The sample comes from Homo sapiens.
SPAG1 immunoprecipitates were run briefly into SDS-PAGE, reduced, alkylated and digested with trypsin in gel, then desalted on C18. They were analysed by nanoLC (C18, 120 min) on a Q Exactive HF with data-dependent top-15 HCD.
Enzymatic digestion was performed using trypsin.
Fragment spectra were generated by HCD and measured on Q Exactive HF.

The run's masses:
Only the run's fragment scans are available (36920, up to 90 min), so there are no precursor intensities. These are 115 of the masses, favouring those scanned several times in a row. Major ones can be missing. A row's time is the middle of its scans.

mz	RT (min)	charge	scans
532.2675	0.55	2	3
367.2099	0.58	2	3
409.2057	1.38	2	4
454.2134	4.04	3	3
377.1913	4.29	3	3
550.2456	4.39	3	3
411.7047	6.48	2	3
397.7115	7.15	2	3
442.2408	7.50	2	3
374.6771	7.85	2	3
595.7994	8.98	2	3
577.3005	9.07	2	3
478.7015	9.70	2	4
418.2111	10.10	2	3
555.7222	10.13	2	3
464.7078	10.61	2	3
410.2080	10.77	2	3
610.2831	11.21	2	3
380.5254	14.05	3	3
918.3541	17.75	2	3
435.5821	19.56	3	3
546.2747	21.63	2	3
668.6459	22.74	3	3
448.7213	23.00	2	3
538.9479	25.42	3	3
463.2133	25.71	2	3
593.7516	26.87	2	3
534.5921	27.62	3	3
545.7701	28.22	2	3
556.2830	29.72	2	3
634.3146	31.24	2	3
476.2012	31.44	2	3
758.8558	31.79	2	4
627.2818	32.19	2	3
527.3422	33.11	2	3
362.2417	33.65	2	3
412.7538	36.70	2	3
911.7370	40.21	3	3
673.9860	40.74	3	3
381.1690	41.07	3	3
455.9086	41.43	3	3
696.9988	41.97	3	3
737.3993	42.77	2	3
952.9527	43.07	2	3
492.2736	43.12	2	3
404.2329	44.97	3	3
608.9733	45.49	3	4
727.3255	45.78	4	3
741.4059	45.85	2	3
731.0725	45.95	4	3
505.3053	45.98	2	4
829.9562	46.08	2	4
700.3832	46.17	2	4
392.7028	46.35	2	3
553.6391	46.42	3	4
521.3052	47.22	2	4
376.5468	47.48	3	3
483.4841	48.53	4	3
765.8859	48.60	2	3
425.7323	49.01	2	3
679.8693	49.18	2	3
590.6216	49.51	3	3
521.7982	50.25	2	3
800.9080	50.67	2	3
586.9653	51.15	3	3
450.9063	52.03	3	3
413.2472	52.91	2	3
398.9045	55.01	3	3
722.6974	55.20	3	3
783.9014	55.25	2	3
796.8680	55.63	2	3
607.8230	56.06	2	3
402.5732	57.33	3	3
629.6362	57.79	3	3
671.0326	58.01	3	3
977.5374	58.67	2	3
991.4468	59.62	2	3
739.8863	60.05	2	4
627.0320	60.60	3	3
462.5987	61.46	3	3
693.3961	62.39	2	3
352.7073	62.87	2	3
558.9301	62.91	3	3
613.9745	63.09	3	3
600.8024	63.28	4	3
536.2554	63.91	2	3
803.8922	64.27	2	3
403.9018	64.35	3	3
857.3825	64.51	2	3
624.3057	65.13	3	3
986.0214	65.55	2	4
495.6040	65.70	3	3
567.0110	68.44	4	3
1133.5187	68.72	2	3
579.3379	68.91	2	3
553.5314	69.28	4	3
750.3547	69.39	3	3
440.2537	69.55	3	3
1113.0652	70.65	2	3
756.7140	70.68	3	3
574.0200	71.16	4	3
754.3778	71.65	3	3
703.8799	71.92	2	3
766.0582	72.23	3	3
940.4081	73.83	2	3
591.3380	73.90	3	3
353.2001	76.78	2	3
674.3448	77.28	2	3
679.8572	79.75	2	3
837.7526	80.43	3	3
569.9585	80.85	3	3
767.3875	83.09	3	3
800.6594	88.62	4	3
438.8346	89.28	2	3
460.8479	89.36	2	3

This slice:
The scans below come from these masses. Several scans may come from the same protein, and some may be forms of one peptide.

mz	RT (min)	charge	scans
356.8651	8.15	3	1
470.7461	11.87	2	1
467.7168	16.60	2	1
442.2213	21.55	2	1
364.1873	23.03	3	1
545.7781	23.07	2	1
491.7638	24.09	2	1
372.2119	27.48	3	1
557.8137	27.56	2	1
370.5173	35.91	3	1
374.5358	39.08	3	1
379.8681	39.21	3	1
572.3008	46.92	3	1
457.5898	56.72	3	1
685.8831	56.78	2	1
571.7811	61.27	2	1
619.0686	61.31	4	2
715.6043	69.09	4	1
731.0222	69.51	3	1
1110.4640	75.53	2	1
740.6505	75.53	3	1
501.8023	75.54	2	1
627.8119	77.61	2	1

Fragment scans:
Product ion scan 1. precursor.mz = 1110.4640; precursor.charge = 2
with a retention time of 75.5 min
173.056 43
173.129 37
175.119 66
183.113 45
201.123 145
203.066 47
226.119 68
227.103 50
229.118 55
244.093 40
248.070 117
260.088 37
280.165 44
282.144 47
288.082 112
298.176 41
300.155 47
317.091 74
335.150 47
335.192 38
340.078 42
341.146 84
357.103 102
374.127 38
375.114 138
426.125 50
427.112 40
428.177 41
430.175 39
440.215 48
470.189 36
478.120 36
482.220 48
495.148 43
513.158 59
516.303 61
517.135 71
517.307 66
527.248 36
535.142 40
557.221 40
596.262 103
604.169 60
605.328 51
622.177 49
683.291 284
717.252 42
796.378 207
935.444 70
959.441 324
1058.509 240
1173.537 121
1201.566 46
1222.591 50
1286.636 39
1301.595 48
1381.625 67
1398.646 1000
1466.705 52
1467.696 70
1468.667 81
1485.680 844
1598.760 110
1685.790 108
Sequence: DGDSC[Carbamidomethyl]SISPQDVYLSNFC[Carbamidomethyl]R
Certainty: highly likely, 90%
Interpreted peaks: b2 (173.056) | internal-SI-CO (173.129) | y1 (175.119) | internal-SI-H2O (183.113) | internal-SI (201.123) | internal-DS (203.066) | internal-PQ (226.119) | internal-QD (244.093) | internal-SC[Carbamidomethyl] (248.070) | a3 (260.088) | internal-ISP-H2O (280.165) | b3 (288.082) | internal-ISP (298.176) | y2 (335.150) | internal-PQD (341.146) | b4-H2O (357.103) | b4 (375.114) | internal-SPQD (428.177) | internal-PQDV (440.215) | y3 (482.220) | b5-H2O (517.135) | b5 (535.142) | y4 (596.262) | b6-H2O (604.169) | b6 (622.177) | y5 (683.291) | b7-H2O (717.252) | y6 (796.378) | y7 (959.441) | y8 (1058.509) | y9 (1173.537) | y10 (1301.595) | y11-NH3 (1381.625) | y11 (1398.646) | y12 (1485.680) | y13 (1598.760) | y14 (1685.790)

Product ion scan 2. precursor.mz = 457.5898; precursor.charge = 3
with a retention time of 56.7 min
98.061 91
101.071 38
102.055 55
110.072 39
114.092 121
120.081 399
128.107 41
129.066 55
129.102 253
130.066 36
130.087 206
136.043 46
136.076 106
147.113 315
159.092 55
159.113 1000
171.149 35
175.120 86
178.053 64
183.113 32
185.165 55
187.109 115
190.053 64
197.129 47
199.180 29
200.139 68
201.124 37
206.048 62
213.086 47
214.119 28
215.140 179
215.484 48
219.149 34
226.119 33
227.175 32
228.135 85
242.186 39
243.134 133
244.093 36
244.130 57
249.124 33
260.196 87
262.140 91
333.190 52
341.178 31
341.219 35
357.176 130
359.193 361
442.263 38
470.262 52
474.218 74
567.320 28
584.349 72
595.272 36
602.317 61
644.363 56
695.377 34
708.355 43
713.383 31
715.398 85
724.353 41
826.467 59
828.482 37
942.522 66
Sequence: SVLENLIKDPDK
Certainty: almost certain, 99%
Interpreted peaks: Imm-E (102.055) | y1-H2O (129.102) | y1-NH3 (130.087) | y1 (147.113) | a2 (159.113) | b2 (187.109) | internal-LI-CO (199.180) | internal-NL-CO (200.139) | internal-DP (213.086) | internal-LE-CO (215.140) | internal-LI (227.175) | internal-NL (228.135) | internal-IK (242.186) | internal-LE (243.134) | internal-EN (244.093) | y2-H2O (244.130) | y2 (262.140) | y3-H2O (341.178) | internal-NLI (341.219) | internal-LEN (357.176) | y3 (359.193) | internal-LENL (470.262) | y4 (474.218) | y5 (602.317) | y6 (715.398) | y7 (828.482) | y8 (942.522)

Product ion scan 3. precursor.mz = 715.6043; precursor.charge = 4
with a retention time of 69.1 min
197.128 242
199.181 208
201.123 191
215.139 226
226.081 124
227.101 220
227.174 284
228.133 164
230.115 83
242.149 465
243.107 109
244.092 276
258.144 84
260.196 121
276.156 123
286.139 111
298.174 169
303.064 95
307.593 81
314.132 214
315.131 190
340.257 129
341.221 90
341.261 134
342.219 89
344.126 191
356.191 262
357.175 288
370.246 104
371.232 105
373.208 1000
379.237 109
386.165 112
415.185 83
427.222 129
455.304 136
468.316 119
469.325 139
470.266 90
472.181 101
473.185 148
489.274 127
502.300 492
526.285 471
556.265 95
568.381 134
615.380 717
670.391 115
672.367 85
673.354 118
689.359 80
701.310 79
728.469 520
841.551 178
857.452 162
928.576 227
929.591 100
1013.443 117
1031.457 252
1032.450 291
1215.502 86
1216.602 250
Sequence: AVADQATQNNSSHGSPDSYSLLLNQLK picked at isotope +1
Certainty: highly likely, 85%
Competing matches: something unlisted, less likely, 15%
Interpreted peaks: b3 (242.149) | y2 (260.196) | internal-VAD (286.139) | internal-ADQ (315.131) | internal-LLL (340.257) | internal-LNQ (356.191) | b4 (357.175) | y3-H2O (370.246) | y3-NH3 (371.232) | internal-ADQA (386.165) | y4 (502.300) | b6 (556.265) | y5 (615.380) | y6 (728.469) | y7 (841.551) | y8 (928.576)

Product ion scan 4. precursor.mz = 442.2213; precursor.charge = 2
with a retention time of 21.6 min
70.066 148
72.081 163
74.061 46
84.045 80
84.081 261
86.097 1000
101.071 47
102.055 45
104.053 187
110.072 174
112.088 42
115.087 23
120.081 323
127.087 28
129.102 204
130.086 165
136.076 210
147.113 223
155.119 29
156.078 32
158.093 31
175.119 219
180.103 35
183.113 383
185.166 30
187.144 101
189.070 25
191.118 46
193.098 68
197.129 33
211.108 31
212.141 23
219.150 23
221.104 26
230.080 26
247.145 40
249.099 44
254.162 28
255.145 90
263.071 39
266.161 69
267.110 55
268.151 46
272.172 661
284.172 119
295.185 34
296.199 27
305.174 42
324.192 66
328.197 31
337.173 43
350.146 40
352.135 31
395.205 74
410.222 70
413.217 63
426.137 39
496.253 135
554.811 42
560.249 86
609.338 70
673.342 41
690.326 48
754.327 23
Sequence: [Gln->pyro-Glu]-QVLM[Oxidation]EHK
Certainty: almost certain, 99%
Interpreted peaks: Imm-V (72.081) | a1 (84.045) | Imm-K-NH3 (84.081) | Imm-L/I (86.097) | Imm-Q (101.071) | Imm-E (102.055) | Imm-M (104.053) | Imm-H (110.072) | y1-H2O (129.102) | y1-NH3 (130.086) | y1 (147.113) | a2 (183.113) | b2-H2O (193.098) | b2 (211.108) | internal-EH-H2O (249.099) | y2-H2O (266.161) | internal-EH (267.110) | y2 (284.172) | a3 (296.199) | y5-CH4SO++ (305.174) | b3 (324.192) | y5++ (337.173) | y3-H2O (395.205) | precursor-CH4SO++ (410.222) | y3 (413.217) | y4-CH4SO (496.253) | y4 (560.249) | y5-CH4SO (609.338) | y5 (673.342)

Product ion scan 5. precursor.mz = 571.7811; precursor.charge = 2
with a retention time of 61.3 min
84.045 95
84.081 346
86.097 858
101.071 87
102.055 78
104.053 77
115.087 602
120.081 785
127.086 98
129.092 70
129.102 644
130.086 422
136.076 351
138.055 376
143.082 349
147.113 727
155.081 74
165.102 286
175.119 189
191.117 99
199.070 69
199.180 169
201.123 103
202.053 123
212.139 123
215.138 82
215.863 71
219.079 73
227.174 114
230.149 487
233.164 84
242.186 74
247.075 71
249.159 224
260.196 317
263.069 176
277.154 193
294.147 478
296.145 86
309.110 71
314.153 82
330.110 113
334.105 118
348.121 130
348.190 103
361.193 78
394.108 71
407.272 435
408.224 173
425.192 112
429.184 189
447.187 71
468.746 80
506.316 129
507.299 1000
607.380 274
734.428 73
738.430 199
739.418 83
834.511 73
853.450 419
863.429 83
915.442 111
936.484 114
Sequence: AAM[Oxidation]DMTVFLK
Certainty: almost certain, 99%
Interpreted peaks: Imm-K-NH3 (84.081) | Imm-L/I (86.097) | Imm-M (104.053) | a2 (115.087) | Imm-F (120.081) | y1-H2O (129.102) | y1-NH3 (130.086) | b2 (143.082) | y1 (147.113) | y2-H2O (242.186) | y2 (260.196) | internal-DMT-H2O (330.110) | internal-AM[Oxidation]D (334.105) | internal-DMT (348.121) | internal-TVF (348.190) | internal-M[Oxidation]DM (394.108) | y3 (407.272) | y5 (607.380) | y6 (738.430) | y7 (853.450) | y8-CH4SO (936.484)

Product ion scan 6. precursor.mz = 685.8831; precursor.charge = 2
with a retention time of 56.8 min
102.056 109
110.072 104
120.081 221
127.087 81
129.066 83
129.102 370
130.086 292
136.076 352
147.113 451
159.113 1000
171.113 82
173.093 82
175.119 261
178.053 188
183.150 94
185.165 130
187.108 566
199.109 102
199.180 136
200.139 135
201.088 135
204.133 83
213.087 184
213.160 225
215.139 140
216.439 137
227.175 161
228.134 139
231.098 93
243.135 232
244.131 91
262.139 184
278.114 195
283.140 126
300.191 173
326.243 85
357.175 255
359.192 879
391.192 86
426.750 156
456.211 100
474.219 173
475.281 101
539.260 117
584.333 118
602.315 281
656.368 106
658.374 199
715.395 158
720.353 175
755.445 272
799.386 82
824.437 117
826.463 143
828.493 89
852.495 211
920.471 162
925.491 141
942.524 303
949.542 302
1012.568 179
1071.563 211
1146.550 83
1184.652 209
Same neutral mass as scan 2, in a different charge state and at about the same time. Shared peaks include scan 2's b2, y1, y2, y3, y4, y5, y6 and y8.
Sequence: SVLENLIKDPDK
Certainty: almost certain, 99%
Interpreted peaks: Imm-E (102.056) | y1-H2O (129.102) | y1-NH3 (130.086) | y1 (147.113) | a2 (159.113) | internal-VL-CO (185.165) | b2 (187.108) | internal-LI-CO (199.180) | internal-NL-CO (200.139) | internal-DP (213.087) | internal-VL (213.160) | internal-LE-CO (215.139) | internal-LI (227.175) | internal-NL (228.134) | internal-LE (243.135) | y2-H2O (244.131) | y2 (262.139) | b3 (300.191) | internal-LEN (357.175) | y3 (359.192) | y4-H2O (456.211) | y4 (474.219) | y5 (602.315) | y6 (715.395) | y8-NH3 (925.491) | y8 (942.524) | b9 (1012.568) | y9 (1071.563) | y10 (1184.652)

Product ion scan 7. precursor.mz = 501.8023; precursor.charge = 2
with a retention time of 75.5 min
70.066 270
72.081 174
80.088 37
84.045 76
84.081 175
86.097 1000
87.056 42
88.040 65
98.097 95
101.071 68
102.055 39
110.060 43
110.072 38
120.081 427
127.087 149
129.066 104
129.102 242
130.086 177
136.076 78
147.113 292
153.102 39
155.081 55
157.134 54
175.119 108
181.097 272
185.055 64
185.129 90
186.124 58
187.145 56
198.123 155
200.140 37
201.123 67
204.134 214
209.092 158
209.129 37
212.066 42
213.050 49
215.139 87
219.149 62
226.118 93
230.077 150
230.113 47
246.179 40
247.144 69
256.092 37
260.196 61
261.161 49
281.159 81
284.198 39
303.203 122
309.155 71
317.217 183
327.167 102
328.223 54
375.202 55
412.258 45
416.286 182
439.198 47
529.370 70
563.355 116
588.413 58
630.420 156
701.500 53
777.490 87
Sequence: [Delta:H(2)C(2)]-QAFTLLGVK
Certainty: highly likely, 85%
Competing matches: something unlisted, less likely, 15%
Interpreted peaks: Imm-V (72.081) | Imm-Q-NH3 (84.045) | Imm-K-NH3 (84.081) | Imm-L/I (86.097) | Imm-Q (101.071) | Imm-F (120.081) | a1 (127.087) | y1-H2O (129.102) | y1-NH3 (130.086) | y1 (147.113) | b1 (155.081) | internal-TL-CO (187.145) | a2 (198.123) | b2-NH3 (209.092) | internal-TL (215.139) | b2 (226.118) | y2 (246.179) | internal-LLG (284.198) | y3 (303.203) | internal-TLL (328.223) | y4 (416.286) | y5 (529.370) | y6 (630.420) | y7 (777.490)

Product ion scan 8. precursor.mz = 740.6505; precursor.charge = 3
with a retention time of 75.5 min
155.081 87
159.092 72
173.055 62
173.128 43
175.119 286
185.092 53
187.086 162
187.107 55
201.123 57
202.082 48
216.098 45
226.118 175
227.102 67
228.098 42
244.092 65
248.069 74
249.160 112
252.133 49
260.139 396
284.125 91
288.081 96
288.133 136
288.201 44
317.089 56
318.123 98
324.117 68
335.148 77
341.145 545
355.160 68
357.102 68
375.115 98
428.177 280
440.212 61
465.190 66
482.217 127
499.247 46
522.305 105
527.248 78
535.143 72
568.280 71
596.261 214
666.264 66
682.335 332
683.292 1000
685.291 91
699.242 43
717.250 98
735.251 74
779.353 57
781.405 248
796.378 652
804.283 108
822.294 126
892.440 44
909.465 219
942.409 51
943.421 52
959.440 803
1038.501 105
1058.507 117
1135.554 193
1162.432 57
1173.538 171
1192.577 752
Same neutral mass as scan 1, in a different charge state and at about the same time. Recurring here: scan 1's y2, y3, y4, y5, y6, y7, y8 and y9.
Sequence: DGDSC[Carbamidomethyl]SISPQDVYLSNFC[Carbamidomethyl]R
Certainty: almost certain, 99%
Interpreted peaks: b2 (173.055) | internal-SI-CO (173.128) | y1 (175.119) | internal-SP (185.092) | internal-SI (201.123) | internal-SN (202.082) | internal-QD-CO (216.098) | internal-PQ (226.118) | internal-QD (244.092) | internal-SC[Carbamidomethyl] (248.069) | b3 (288.081) | y2-NH3 (318.123) | y2 (335.148) | internal-PQD (341.145) | b4-H2O (357.102) | b4 (375.115) | internal-SPQD (428.177) | internal-PQDV (440.212) | y3-NH3 (465.190) | y3 (482.217) | b5 (535.143) | y4 (596.261) | y5-NH3 (666.264) | y5 (683.292) | b7-H2O (717.250) | y6-NH3 (779.353) | y6 (796.378) | b8-H2O (804.283) | b8 (822.294) | y7-NH3 (942.409) | y7-NH3 isotope (943.421) | y7 (959.440) | y8 (1058.507) | b11 (1162.432) | y9 (1173.538)

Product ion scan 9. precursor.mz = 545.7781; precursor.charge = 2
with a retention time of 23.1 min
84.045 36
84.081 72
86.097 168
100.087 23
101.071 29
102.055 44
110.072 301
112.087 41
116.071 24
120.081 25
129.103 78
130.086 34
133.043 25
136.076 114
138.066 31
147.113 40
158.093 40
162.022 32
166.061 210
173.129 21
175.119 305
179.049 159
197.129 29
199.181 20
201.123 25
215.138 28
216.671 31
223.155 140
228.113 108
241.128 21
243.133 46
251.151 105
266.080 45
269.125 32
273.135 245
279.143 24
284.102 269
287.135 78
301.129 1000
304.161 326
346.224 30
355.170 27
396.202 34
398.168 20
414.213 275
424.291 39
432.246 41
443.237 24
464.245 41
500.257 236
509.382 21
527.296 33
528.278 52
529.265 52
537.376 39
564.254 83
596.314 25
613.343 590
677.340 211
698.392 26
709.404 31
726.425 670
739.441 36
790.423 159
Sequence: YHIIGANM[Oxidation]R
Certainty: almost certain, 99%
Interpreted peaks: Imm-L/I (86.097) | Imm-H (110.072) | Imm-R-NH3 (112.087) | Imm-Y (136.076) | y1-NH3 (158.093) | y1 (175.119) | internal-HI-CO (223.155) | internal-HI (251.151) | a2 (273.135) | b2 (301.129) | b3-H2O (396.202) | b3 (414.213) | y8-CH4SO++ (432.246) | y4-CH4SO (443.237) | y8++ (464.245) | y5-CH4SO (500.257) | b4 (527.296) | y5 (564.254) | y6-CH4SO (613.343) | y6 (677.340) | y7-CH4SO (726.425) | y7 (790.423)

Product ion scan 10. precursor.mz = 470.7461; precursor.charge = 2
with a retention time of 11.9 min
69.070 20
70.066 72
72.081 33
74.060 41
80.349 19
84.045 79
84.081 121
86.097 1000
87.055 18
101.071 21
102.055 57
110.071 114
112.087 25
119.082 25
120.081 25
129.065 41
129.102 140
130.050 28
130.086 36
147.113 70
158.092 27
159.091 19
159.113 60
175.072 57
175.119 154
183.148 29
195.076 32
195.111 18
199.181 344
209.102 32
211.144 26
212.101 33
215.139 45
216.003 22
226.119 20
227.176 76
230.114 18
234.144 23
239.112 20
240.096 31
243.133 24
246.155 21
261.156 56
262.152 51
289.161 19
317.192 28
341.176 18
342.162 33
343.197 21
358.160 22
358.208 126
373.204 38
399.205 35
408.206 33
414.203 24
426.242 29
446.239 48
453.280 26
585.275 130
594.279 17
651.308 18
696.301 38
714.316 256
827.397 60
Sequence: ILEDAHSR
Certainty: almost certain, 99%
Interpreted peaks: Imm-E-H2O (84.045) | Imm-L/I (86.097) | Imm-E (102.055) | Imm-H (110.071) | Imm-R-NH3 (112.087) | y1-NH3 (158.092) | y1 (175.119) | a2 (199.181) | internal-AH (209.102) | internal-LE-CO (215.139) | b2 (227.176) | internal-LE (243.133) | y2 (262.152) | internal-LED (358.160) | y3 (399.205) | y7++ (414.203) | y5 (585.275) | y6-H2O (696.301) | y6 (714.316) | y7 (827.397)

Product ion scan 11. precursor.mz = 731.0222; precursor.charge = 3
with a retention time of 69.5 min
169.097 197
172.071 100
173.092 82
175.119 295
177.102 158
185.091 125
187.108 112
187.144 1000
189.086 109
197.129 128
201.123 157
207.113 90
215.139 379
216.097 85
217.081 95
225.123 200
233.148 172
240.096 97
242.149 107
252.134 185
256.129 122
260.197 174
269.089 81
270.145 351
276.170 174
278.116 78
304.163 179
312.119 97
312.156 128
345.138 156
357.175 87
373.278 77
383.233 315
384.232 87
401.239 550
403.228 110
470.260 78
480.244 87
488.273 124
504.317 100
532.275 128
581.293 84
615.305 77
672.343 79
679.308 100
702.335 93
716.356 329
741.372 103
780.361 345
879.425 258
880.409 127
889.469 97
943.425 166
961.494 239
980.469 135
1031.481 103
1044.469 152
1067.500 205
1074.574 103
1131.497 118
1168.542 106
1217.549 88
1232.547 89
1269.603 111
Sequence: TLSEQLSVTTSTYTM[Oxidation]EVER
Certainty: almost certain, 99%
Interpreted peaks: y1 (175.119) | a2 (187.144) | b2-H2O (197.129) | b2 (215.139) | y2 (304.163) | internal-SEQ (345.138) | internal-LSVT (401.239) | y3 (403.228) | y4 (532.275) | b6 (672.343) | y5 (679.308) | y6-CH4SO (716.356) | b7-H2O (741.372) | y6 (780.361) | y7-CH4SO (879.425) | y7 (943.425) | y8-CH4SO (980.469) | y8 (1044.469) | y9-CH4SO (1067.500) | y9 (1131.497) | y10-CH4SO (1168.542) | y10 (1232.547) | y11-CH4SO (1269.603)

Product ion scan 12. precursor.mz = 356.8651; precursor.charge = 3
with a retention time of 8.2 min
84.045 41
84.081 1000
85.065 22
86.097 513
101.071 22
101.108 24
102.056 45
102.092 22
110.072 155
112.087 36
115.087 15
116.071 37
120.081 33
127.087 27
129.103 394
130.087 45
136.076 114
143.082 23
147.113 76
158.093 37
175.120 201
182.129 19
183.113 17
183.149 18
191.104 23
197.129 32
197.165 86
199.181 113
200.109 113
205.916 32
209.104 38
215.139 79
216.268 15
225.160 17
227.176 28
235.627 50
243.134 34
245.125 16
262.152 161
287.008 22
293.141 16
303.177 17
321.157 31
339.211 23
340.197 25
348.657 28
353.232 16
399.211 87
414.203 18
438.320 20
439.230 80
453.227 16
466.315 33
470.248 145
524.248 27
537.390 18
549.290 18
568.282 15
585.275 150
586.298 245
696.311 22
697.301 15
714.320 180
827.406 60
Against scan 10, the neutral mass is about 128.10 Da heavier. Shared peaks include scan 10's y1, y2, y3, y5, y6, y7 and y7++.
Sequence: KILEDAHSR
Certainty: almost certain, 99%
Interpreted peaks: Imm-E-H2O (84.045) | Imm-K-NH3 (84.081) | Imm-L/I (86.097) | a1 (101.108) | Imm-E (102.056) | Imm-H (110.072) | Imm-R-NH3 (112.087) | y1-NH3 (158.093) | y1 (175.120) | y3-H2O++ (191.104) | internal-IL-CO (199.181) | y3++ (200.109) | internal-AH (209.104) | internal-LE-CO (215.139) | b2-NH3 (225.160) | internal-IL (227.176) | y4++ (235.627) | internal-LE (243.134) | y2-NH3 (245.125) | y2 (262.152) | y5++ (293.141) | y6-H2O++ (348.657) | y3 (399.211) | y7++ (414.203) | b8-NH3++ (439.230) | y4 (470.248) | y5 (585.275) | y6-H2O (696.311) | y6 (714.320) | y7 (827.406)

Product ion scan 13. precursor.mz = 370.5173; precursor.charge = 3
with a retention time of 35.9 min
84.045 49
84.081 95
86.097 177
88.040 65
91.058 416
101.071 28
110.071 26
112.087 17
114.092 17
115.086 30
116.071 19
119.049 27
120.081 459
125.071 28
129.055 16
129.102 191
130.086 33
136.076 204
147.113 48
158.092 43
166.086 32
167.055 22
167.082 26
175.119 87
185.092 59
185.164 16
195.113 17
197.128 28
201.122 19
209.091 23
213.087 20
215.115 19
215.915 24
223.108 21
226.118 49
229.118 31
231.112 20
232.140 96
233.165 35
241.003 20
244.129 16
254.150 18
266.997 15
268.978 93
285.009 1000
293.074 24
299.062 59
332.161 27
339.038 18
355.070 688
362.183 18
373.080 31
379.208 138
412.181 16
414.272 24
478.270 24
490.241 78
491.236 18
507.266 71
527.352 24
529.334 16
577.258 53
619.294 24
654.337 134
Sequence: DPDKFQFGR
Certainty: almost certain, 99%
Interpreted peaks: Imm-Q-NH3 (84.045) | Imm-K-NH3 (84.081) | a1 (88.040) | Imm-Q (101.071) | Imm-R-NH3 (112.087) | Imm-F (120.081) | y1-NH3 (158.092) | y1 (175.119) | a2 (185.092) | b2 (213.087) | y2-NH3 (215.115) | y2 (232.140) | y3-NH3 (362.183) | y3 (379.208) | y4-NH3 (490.241) | y4 (507.266) | y5 (654.337)

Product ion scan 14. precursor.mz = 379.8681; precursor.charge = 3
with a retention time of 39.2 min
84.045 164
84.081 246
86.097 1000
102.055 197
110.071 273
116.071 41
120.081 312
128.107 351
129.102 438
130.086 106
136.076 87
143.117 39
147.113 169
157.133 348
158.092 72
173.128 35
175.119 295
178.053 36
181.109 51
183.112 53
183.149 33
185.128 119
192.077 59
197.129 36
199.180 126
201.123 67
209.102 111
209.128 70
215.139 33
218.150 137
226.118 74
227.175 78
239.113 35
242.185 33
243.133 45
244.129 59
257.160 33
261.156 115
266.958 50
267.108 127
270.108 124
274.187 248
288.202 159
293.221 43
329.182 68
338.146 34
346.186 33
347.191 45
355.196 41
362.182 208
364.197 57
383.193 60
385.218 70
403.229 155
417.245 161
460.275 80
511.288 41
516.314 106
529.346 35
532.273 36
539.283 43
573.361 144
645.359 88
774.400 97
Sequence: [Acetyl]-LAHEELEVR
Certainty: about even, 60%
Competing matches: something unlisted, about even, 40%
Interpreted peaks: Imm-E-H2O (84.045) | Imm-L/I (86.097) | Imm-E (102.055) | Imm-H (110.071) | a1 (128.107) | y1-NH3 (158.092) | y1 (175.119) | b2-H2O (209.128) | y2-NH3 (257.160) | y2 (274.187) | internal-AHE (338.146) | b3-H2O (346.186) | b3 (364.197) | y3-H2O (385.218) | y3 (403.229) | y4 (516.314) | y5 (645.359) | y6 (774.400)

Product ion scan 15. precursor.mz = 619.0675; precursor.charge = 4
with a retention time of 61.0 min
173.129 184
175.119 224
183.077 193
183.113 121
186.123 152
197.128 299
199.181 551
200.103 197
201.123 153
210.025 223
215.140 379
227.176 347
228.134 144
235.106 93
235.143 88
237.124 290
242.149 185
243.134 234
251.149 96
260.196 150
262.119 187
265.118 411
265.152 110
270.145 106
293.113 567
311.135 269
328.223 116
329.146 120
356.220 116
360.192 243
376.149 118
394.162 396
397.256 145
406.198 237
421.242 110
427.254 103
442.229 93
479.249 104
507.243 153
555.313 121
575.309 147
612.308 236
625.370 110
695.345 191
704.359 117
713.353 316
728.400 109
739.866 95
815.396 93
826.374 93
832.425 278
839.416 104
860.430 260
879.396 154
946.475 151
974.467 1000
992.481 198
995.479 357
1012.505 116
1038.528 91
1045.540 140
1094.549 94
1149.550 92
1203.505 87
Sequence: LLEAQLQAQSLEHEEEVEHLK
Certainty: almost certain, 99%
Interpreted peaks: a2 (199.181) | b2 (227.176) | y2 (260.196) | internal-EAQ-H2O (311.135) | a3 (328.223) | internal-EAQ (329.146) | b3 (356.220) | y3 (397.256) | b4 (427.254) | y7++ (442.229) | b5 (555.313) | y5 (625.370) | y12++ (739.866) | y14++ (839.416) | b15++ (860.430) | y8-NH3 (995.479) | y8 (1012.505) | y9 (1149.550)

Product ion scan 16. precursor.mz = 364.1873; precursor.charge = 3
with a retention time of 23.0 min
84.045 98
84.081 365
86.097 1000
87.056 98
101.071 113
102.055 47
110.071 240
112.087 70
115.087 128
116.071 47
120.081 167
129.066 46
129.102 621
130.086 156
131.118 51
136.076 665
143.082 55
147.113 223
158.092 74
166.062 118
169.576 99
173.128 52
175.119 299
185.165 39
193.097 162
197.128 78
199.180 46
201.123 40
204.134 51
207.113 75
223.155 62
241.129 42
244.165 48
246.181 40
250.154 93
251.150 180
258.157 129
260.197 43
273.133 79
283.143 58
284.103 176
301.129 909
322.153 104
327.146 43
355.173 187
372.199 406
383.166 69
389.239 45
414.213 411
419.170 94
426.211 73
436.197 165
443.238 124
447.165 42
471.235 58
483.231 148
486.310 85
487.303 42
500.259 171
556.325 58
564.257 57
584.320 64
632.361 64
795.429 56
Same neutral mass as scan 9, in a different charge state and at about the same time. Recurring here: that scan's b2, b3, y1 and y5.
Sequence: YHIIGANM[Oxidation]R
Certainty: almost certain, 99%
Interpreted peaks: Imm-L/I (86.097) | Imm-N (87.056) | internal-GA-CO (101.071) | Imm-H (110.071) | Imm-R-NH3 (112.087) | internal-GA (129.066) | Imm-Y (136.076) | y1-NH3 (158.092) | y1 (175.119) | internal-HI-CO (223.155) | internal-HI (251.150) | y2-CH4SO (258.157) | a2 (273.133) | b2 (301.129) | y2 (322.153) | y3-CH4SO (372.199) | b3 (414.213) | y3-NH3 (419.170) | y3 (436.197) | y4-CH4SO (443.238) | y5-CH4SO (500.259) | a5 (556.325) | y5 (564.257) | b5 (584.320)

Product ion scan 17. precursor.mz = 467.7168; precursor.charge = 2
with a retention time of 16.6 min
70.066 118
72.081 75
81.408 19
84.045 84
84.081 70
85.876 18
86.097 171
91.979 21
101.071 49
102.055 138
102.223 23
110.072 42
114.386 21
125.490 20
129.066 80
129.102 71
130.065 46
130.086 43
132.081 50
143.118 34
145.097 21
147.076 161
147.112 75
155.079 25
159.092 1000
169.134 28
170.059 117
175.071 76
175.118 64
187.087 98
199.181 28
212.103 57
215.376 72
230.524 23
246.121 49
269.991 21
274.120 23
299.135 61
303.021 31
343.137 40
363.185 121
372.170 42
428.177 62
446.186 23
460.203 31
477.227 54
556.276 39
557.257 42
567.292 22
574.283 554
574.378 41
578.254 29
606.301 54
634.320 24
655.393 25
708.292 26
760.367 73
Sequence: SSWPNSEK
Certainty: almost certain, 99%
Interpreted peaks: Imm-P (70.066) | Imm-E-H2O (84.045) | Imm-K-NH3 (84.081) | Imm-E (102.055) | y1-H2O (129.102) | y1-NH3 (130.086) | a2 (147.076) | y1 (147.112) | Imm-W (159.092) | b2 (175.071) | internal-PN (212.103) | internal-SW-CO (246.121) | internal-SW (274.120) | internal-PNS (299.135) | b3-H2O (343.137) | y3 (363.185) | y6-NH3++ (372.170) | internal-PNSE (428.177) | y4-NH3 (460.203) | y4 (477.227) | y5-H2O (556.276) | y5-NH3 (557.257) | y5 (574.283) | y6 (760.367)

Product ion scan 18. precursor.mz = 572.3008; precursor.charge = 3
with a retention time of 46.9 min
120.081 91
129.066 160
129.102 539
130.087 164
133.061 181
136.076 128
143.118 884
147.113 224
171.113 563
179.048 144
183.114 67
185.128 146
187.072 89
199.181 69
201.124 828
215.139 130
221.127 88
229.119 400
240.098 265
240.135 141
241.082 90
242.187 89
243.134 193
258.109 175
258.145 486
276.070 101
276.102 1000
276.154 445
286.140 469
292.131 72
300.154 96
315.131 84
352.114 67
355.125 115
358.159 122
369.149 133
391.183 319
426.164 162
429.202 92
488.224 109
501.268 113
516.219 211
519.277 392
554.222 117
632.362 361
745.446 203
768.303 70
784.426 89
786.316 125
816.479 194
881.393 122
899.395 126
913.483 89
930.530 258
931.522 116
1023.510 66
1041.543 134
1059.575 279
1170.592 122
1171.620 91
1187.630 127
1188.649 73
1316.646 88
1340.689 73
Sequence: VADLEQENALLKDEK
Certainty: almost certain, 99%
Interpreted peaks: y1-H2O (129.102) | y1-NH3 (130.087) | a2 (143.118) | y1 (147.113) | b2 (171.113) | internal-AL (185.128) | internal-AD (187.072) | internal-DL-CO (201.124) | internal-LE-CO (215.139) | internal-DL (229.119) | internal-EQ-H2O (240.098) | internal-LK (242.187) | internal-LE (243.134) | internal-EQ (258.109) | a3 (258.145) | y2 (276.154) | b3 (286.140) | internal-ADL (300.154) | internal-ENA (315.131) | internal-DLE (358.159) | y3 (391.183) | y4-H2O (501.268) | y4 (519.277) | y5 (632.362) | y6 (745.446) | y7 (816.479) | b8-H2O (881.393) | y8 (930.530) | y9 (1059.575) | y10-NH3 (1170.592) | y10 (1187.630)

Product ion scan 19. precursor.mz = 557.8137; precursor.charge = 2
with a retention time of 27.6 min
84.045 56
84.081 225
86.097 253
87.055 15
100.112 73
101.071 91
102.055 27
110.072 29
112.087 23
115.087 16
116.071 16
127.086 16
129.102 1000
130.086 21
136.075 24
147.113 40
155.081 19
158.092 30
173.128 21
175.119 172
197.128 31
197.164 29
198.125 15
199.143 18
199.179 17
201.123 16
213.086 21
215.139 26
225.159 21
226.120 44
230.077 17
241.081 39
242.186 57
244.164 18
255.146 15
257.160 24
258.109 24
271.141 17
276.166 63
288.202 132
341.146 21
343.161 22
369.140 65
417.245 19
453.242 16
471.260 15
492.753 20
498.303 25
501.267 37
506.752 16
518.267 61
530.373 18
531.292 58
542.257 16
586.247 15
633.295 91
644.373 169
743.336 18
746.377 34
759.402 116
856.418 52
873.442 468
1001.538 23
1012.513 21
Sequence: LKNDLNELR
Certainty: almost certain, 99%
Interpreted peaks: Imm-E-H2O (84.045) | Imm-K-NH3 (84.081) | Imm-L/I (86.097) | Imm-N (87.055) | Imm-E (102.055) | Imm-R-NH3 (112.087) | y1-NH3 (158.092) | y1 (175.119) | b2-NH3 (225.159) | b2 (242.186) | y2 (288.202) | internal-NDL (343.161) | y3 (417.245) | b4-H2O (453.242) | b4 (471.260) | y8++ (501.267) | y4 (531.292) | y5 (644.373) | y6 (759.402) | y7-NH3 (856.418) | y7 (873.442) | y8 (1001.538)

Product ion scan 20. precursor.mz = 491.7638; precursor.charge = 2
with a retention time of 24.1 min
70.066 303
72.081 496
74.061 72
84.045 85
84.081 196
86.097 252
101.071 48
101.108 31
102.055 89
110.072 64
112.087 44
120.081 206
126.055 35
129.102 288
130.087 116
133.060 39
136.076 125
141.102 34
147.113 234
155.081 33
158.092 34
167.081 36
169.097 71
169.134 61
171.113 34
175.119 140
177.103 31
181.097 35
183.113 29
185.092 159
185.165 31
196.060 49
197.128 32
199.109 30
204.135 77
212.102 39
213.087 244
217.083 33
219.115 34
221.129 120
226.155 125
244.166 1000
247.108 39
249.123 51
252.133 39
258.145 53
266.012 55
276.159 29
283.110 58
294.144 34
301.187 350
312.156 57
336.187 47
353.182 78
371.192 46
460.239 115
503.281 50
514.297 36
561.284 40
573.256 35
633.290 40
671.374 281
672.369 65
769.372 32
Sequence: DPVPATTPGK
Certainty: almost certain, 99%
Interpreted peaks: Imm-P (70.066) | Imm-V (72.081) | Imm-T (74.061) | Imm-K-NH3 (84.081) | Imm-K (101.108) | y1-H2O (129.102) | y1-NH3 (130.087) | y1 (147.113) | a2 (185.092) | y2 (204.135) | b2 (213.087) | b3-H2O (294.144) | y3 (301.187) | b3 (312.156) | y7++ (336.187) | internal-PATT (371.192) | y5 (503.281) | y7 (671.374)

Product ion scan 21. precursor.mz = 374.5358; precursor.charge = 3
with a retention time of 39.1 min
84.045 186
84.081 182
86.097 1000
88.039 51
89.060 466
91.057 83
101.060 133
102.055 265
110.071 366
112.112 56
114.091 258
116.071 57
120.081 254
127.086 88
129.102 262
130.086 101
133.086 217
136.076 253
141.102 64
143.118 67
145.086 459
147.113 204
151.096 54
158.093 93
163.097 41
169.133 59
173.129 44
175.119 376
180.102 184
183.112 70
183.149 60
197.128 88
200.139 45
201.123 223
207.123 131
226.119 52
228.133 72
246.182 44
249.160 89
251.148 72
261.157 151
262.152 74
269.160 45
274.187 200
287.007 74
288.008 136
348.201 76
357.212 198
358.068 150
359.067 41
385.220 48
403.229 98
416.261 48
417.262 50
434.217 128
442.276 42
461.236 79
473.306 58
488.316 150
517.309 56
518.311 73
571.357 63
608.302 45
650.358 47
Sequence: [Delta:H(2)C(2)]-LAHEELEVR
Certainty: less likely, 25%
Competing matches: something unlisted, more likely than not, 75%
Interpreted peaks: Imm-E-H2O (84.045) | Imm-L/I (86.097) | Imm-E (102.055) | Imm-H (110.071) | a1 (112.112) | y1-NH3 (158.093) | y1 (175.119) | a2 (183.149) | y2 (274.187) | b3 (348.201) | y3-H2O (385.220) | y3 (403.229)

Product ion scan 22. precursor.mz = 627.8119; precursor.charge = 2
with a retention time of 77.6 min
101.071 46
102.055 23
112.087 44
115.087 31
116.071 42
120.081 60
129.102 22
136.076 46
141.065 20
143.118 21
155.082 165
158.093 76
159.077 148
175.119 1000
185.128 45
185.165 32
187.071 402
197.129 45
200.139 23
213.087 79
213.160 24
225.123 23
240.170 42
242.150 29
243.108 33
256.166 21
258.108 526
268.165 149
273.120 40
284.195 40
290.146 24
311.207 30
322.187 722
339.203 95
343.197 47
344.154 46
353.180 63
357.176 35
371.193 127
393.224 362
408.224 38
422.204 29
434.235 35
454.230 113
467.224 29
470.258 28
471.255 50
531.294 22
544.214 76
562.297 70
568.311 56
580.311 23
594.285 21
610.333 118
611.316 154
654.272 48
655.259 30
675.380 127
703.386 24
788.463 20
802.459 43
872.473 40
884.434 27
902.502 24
Sequence: DAAIVIQC[Trioxidation]AFR
Certainty: highly likely, 90%
Interpreted peaks: Imm-Q (101.071) | Imm-R-NH3 (112.087) | Imm-F (120.081) | y1-NH3 (158.093) | a2 (159.077) | y1 (175.119) | internal-AI (185.128) | internal-IV-CO (185.165) | b2 (187.071) | internal-IV (213.160) | internal-IQ (242.150) | internal-AAI (256.166) | b3 (258.108) | internal-AIV (284.195) | y2 (322.187) | a4 (343.197) | b4-H2O (353.180) | b4 (371.193) | y3 (393.224) | b5 (470.258) | y4 (544.214) | y7 (884.434)

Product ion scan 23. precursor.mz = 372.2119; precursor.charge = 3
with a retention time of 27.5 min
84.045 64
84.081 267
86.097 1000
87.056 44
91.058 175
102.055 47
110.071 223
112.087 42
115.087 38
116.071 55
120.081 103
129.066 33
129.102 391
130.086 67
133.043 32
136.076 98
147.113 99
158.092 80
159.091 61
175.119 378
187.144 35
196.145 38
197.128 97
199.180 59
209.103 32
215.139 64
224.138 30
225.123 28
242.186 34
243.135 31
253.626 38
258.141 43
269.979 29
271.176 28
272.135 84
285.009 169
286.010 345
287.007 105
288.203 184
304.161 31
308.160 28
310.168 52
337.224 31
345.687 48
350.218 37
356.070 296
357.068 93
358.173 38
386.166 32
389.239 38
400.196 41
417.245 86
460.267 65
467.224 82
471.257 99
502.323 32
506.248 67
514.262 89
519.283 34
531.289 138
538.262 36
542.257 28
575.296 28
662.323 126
Same neutral mass as scan 19, in a different charge state and at about the same time. Recurring here: that scan's b2, b4, y1, y2, y3 and y4.
Sequence: LKNDLNELR
Certainty: almost certain, 98%
Interpreted peaks: Imm-E-H2O (84.045) | Imm-K-NH3 (84.081) | Imm-L/I (86.097) | Imm-N (87.056) | Imm-E (102.055) | Imm-R-NH3 (112.087) | y1-NH3 (158.092) | y1 (175.119) | b2 (242.186) | y2-NH3 (271.176) | y2 (288.203) | internal-KND (358.173) | y3 (417.245) | b4 (471.257) | y4-NH3 (514.262) | y4 (531.289)

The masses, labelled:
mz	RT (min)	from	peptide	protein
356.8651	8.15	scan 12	KILEDAHSR	MYO5B
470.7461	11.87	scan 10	ILEDAHSR	MYO5B
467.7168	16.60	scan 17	SSWPNSEK	MYO5B
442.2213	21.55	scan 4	[Gln->pyro-Glu]-QVLM[Oxidation]EHK	MYO5B
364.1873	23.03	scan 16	YHIIGANM[Oxidation]R	MYO5B
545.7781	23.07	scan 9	YHIIGANM[Oxidation]R	MYO5B
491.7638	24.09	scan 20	DPVPATTPGK	MYO5B
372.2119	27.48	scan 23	LKNDLNELR	MYO5B
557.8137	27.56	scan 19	LKNDLNELR	MYO5B
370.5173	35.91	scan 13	DPDKFQFGR	MYO5B
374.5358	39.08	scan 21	[Delta:H(2)C(2)]-LAHEELEVR (only a guess)	MYO5B, if the peptide is right
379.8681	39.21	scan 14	[Acetyl]-LAHEELEVR (uncertain)	MYO5B, if the peptide is right
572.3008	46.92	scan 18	VADLEQENALLKDEK	MYO5B
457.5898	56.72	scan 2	SVLENLIKDPDK	MYO5B
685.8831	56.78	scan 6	SVLENLIKDPDK	MYO5B
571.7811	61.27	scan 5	AAM[Oxidation]DMTVFLK	MYO5B
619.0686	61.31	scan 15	LLEAQLQAQSLEHEEEVEHLK	MYO5B
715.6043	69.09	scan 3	AVADQATQNNSSHGSPDSYSLLLNQLK picked at isotope +1	MYO5B
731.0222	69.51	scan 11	TLSEQLSVTTSTYTM[Oxidation]EVER	MYO5B
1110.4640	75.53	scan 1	DGDSC[Carbamidomethyl]SISPQDVYLSNFC[Carbamidomethyl]R	MYO5B
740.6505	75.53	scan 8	DGDSC[Carbamidomethyl]SISPQDVYLSNFC[Carbamidomethyl]R	MYO5B
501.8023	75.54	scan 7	[Delta:H(2)C(2)]-QAFTLLGVK	MYO5B
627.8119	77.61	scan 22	DAAIVIQC[Trioxidation]AFR	MYO5B

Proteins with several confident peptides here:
- Scans 1, 2, 3, 4, 5, 6, 7, 8, 9, 10, 11, 12, 13, 15, 16, 17, 18, 19, 20, 22 and 23: 17 peptides of Unconventional myosin-Vb (MYO5B, Q9ULV0). These scans cover residues 232-240, 310-318, 345-363, 597-606, 727-743, 857-863, 885-895, 943-961, 1000-1008, 1017-1031, 1139-1148, 1212-1220, 1222-1248, 1289-1296 and 1342-1362 of its 1848 residues. Scans 14 and 21 may belong here too.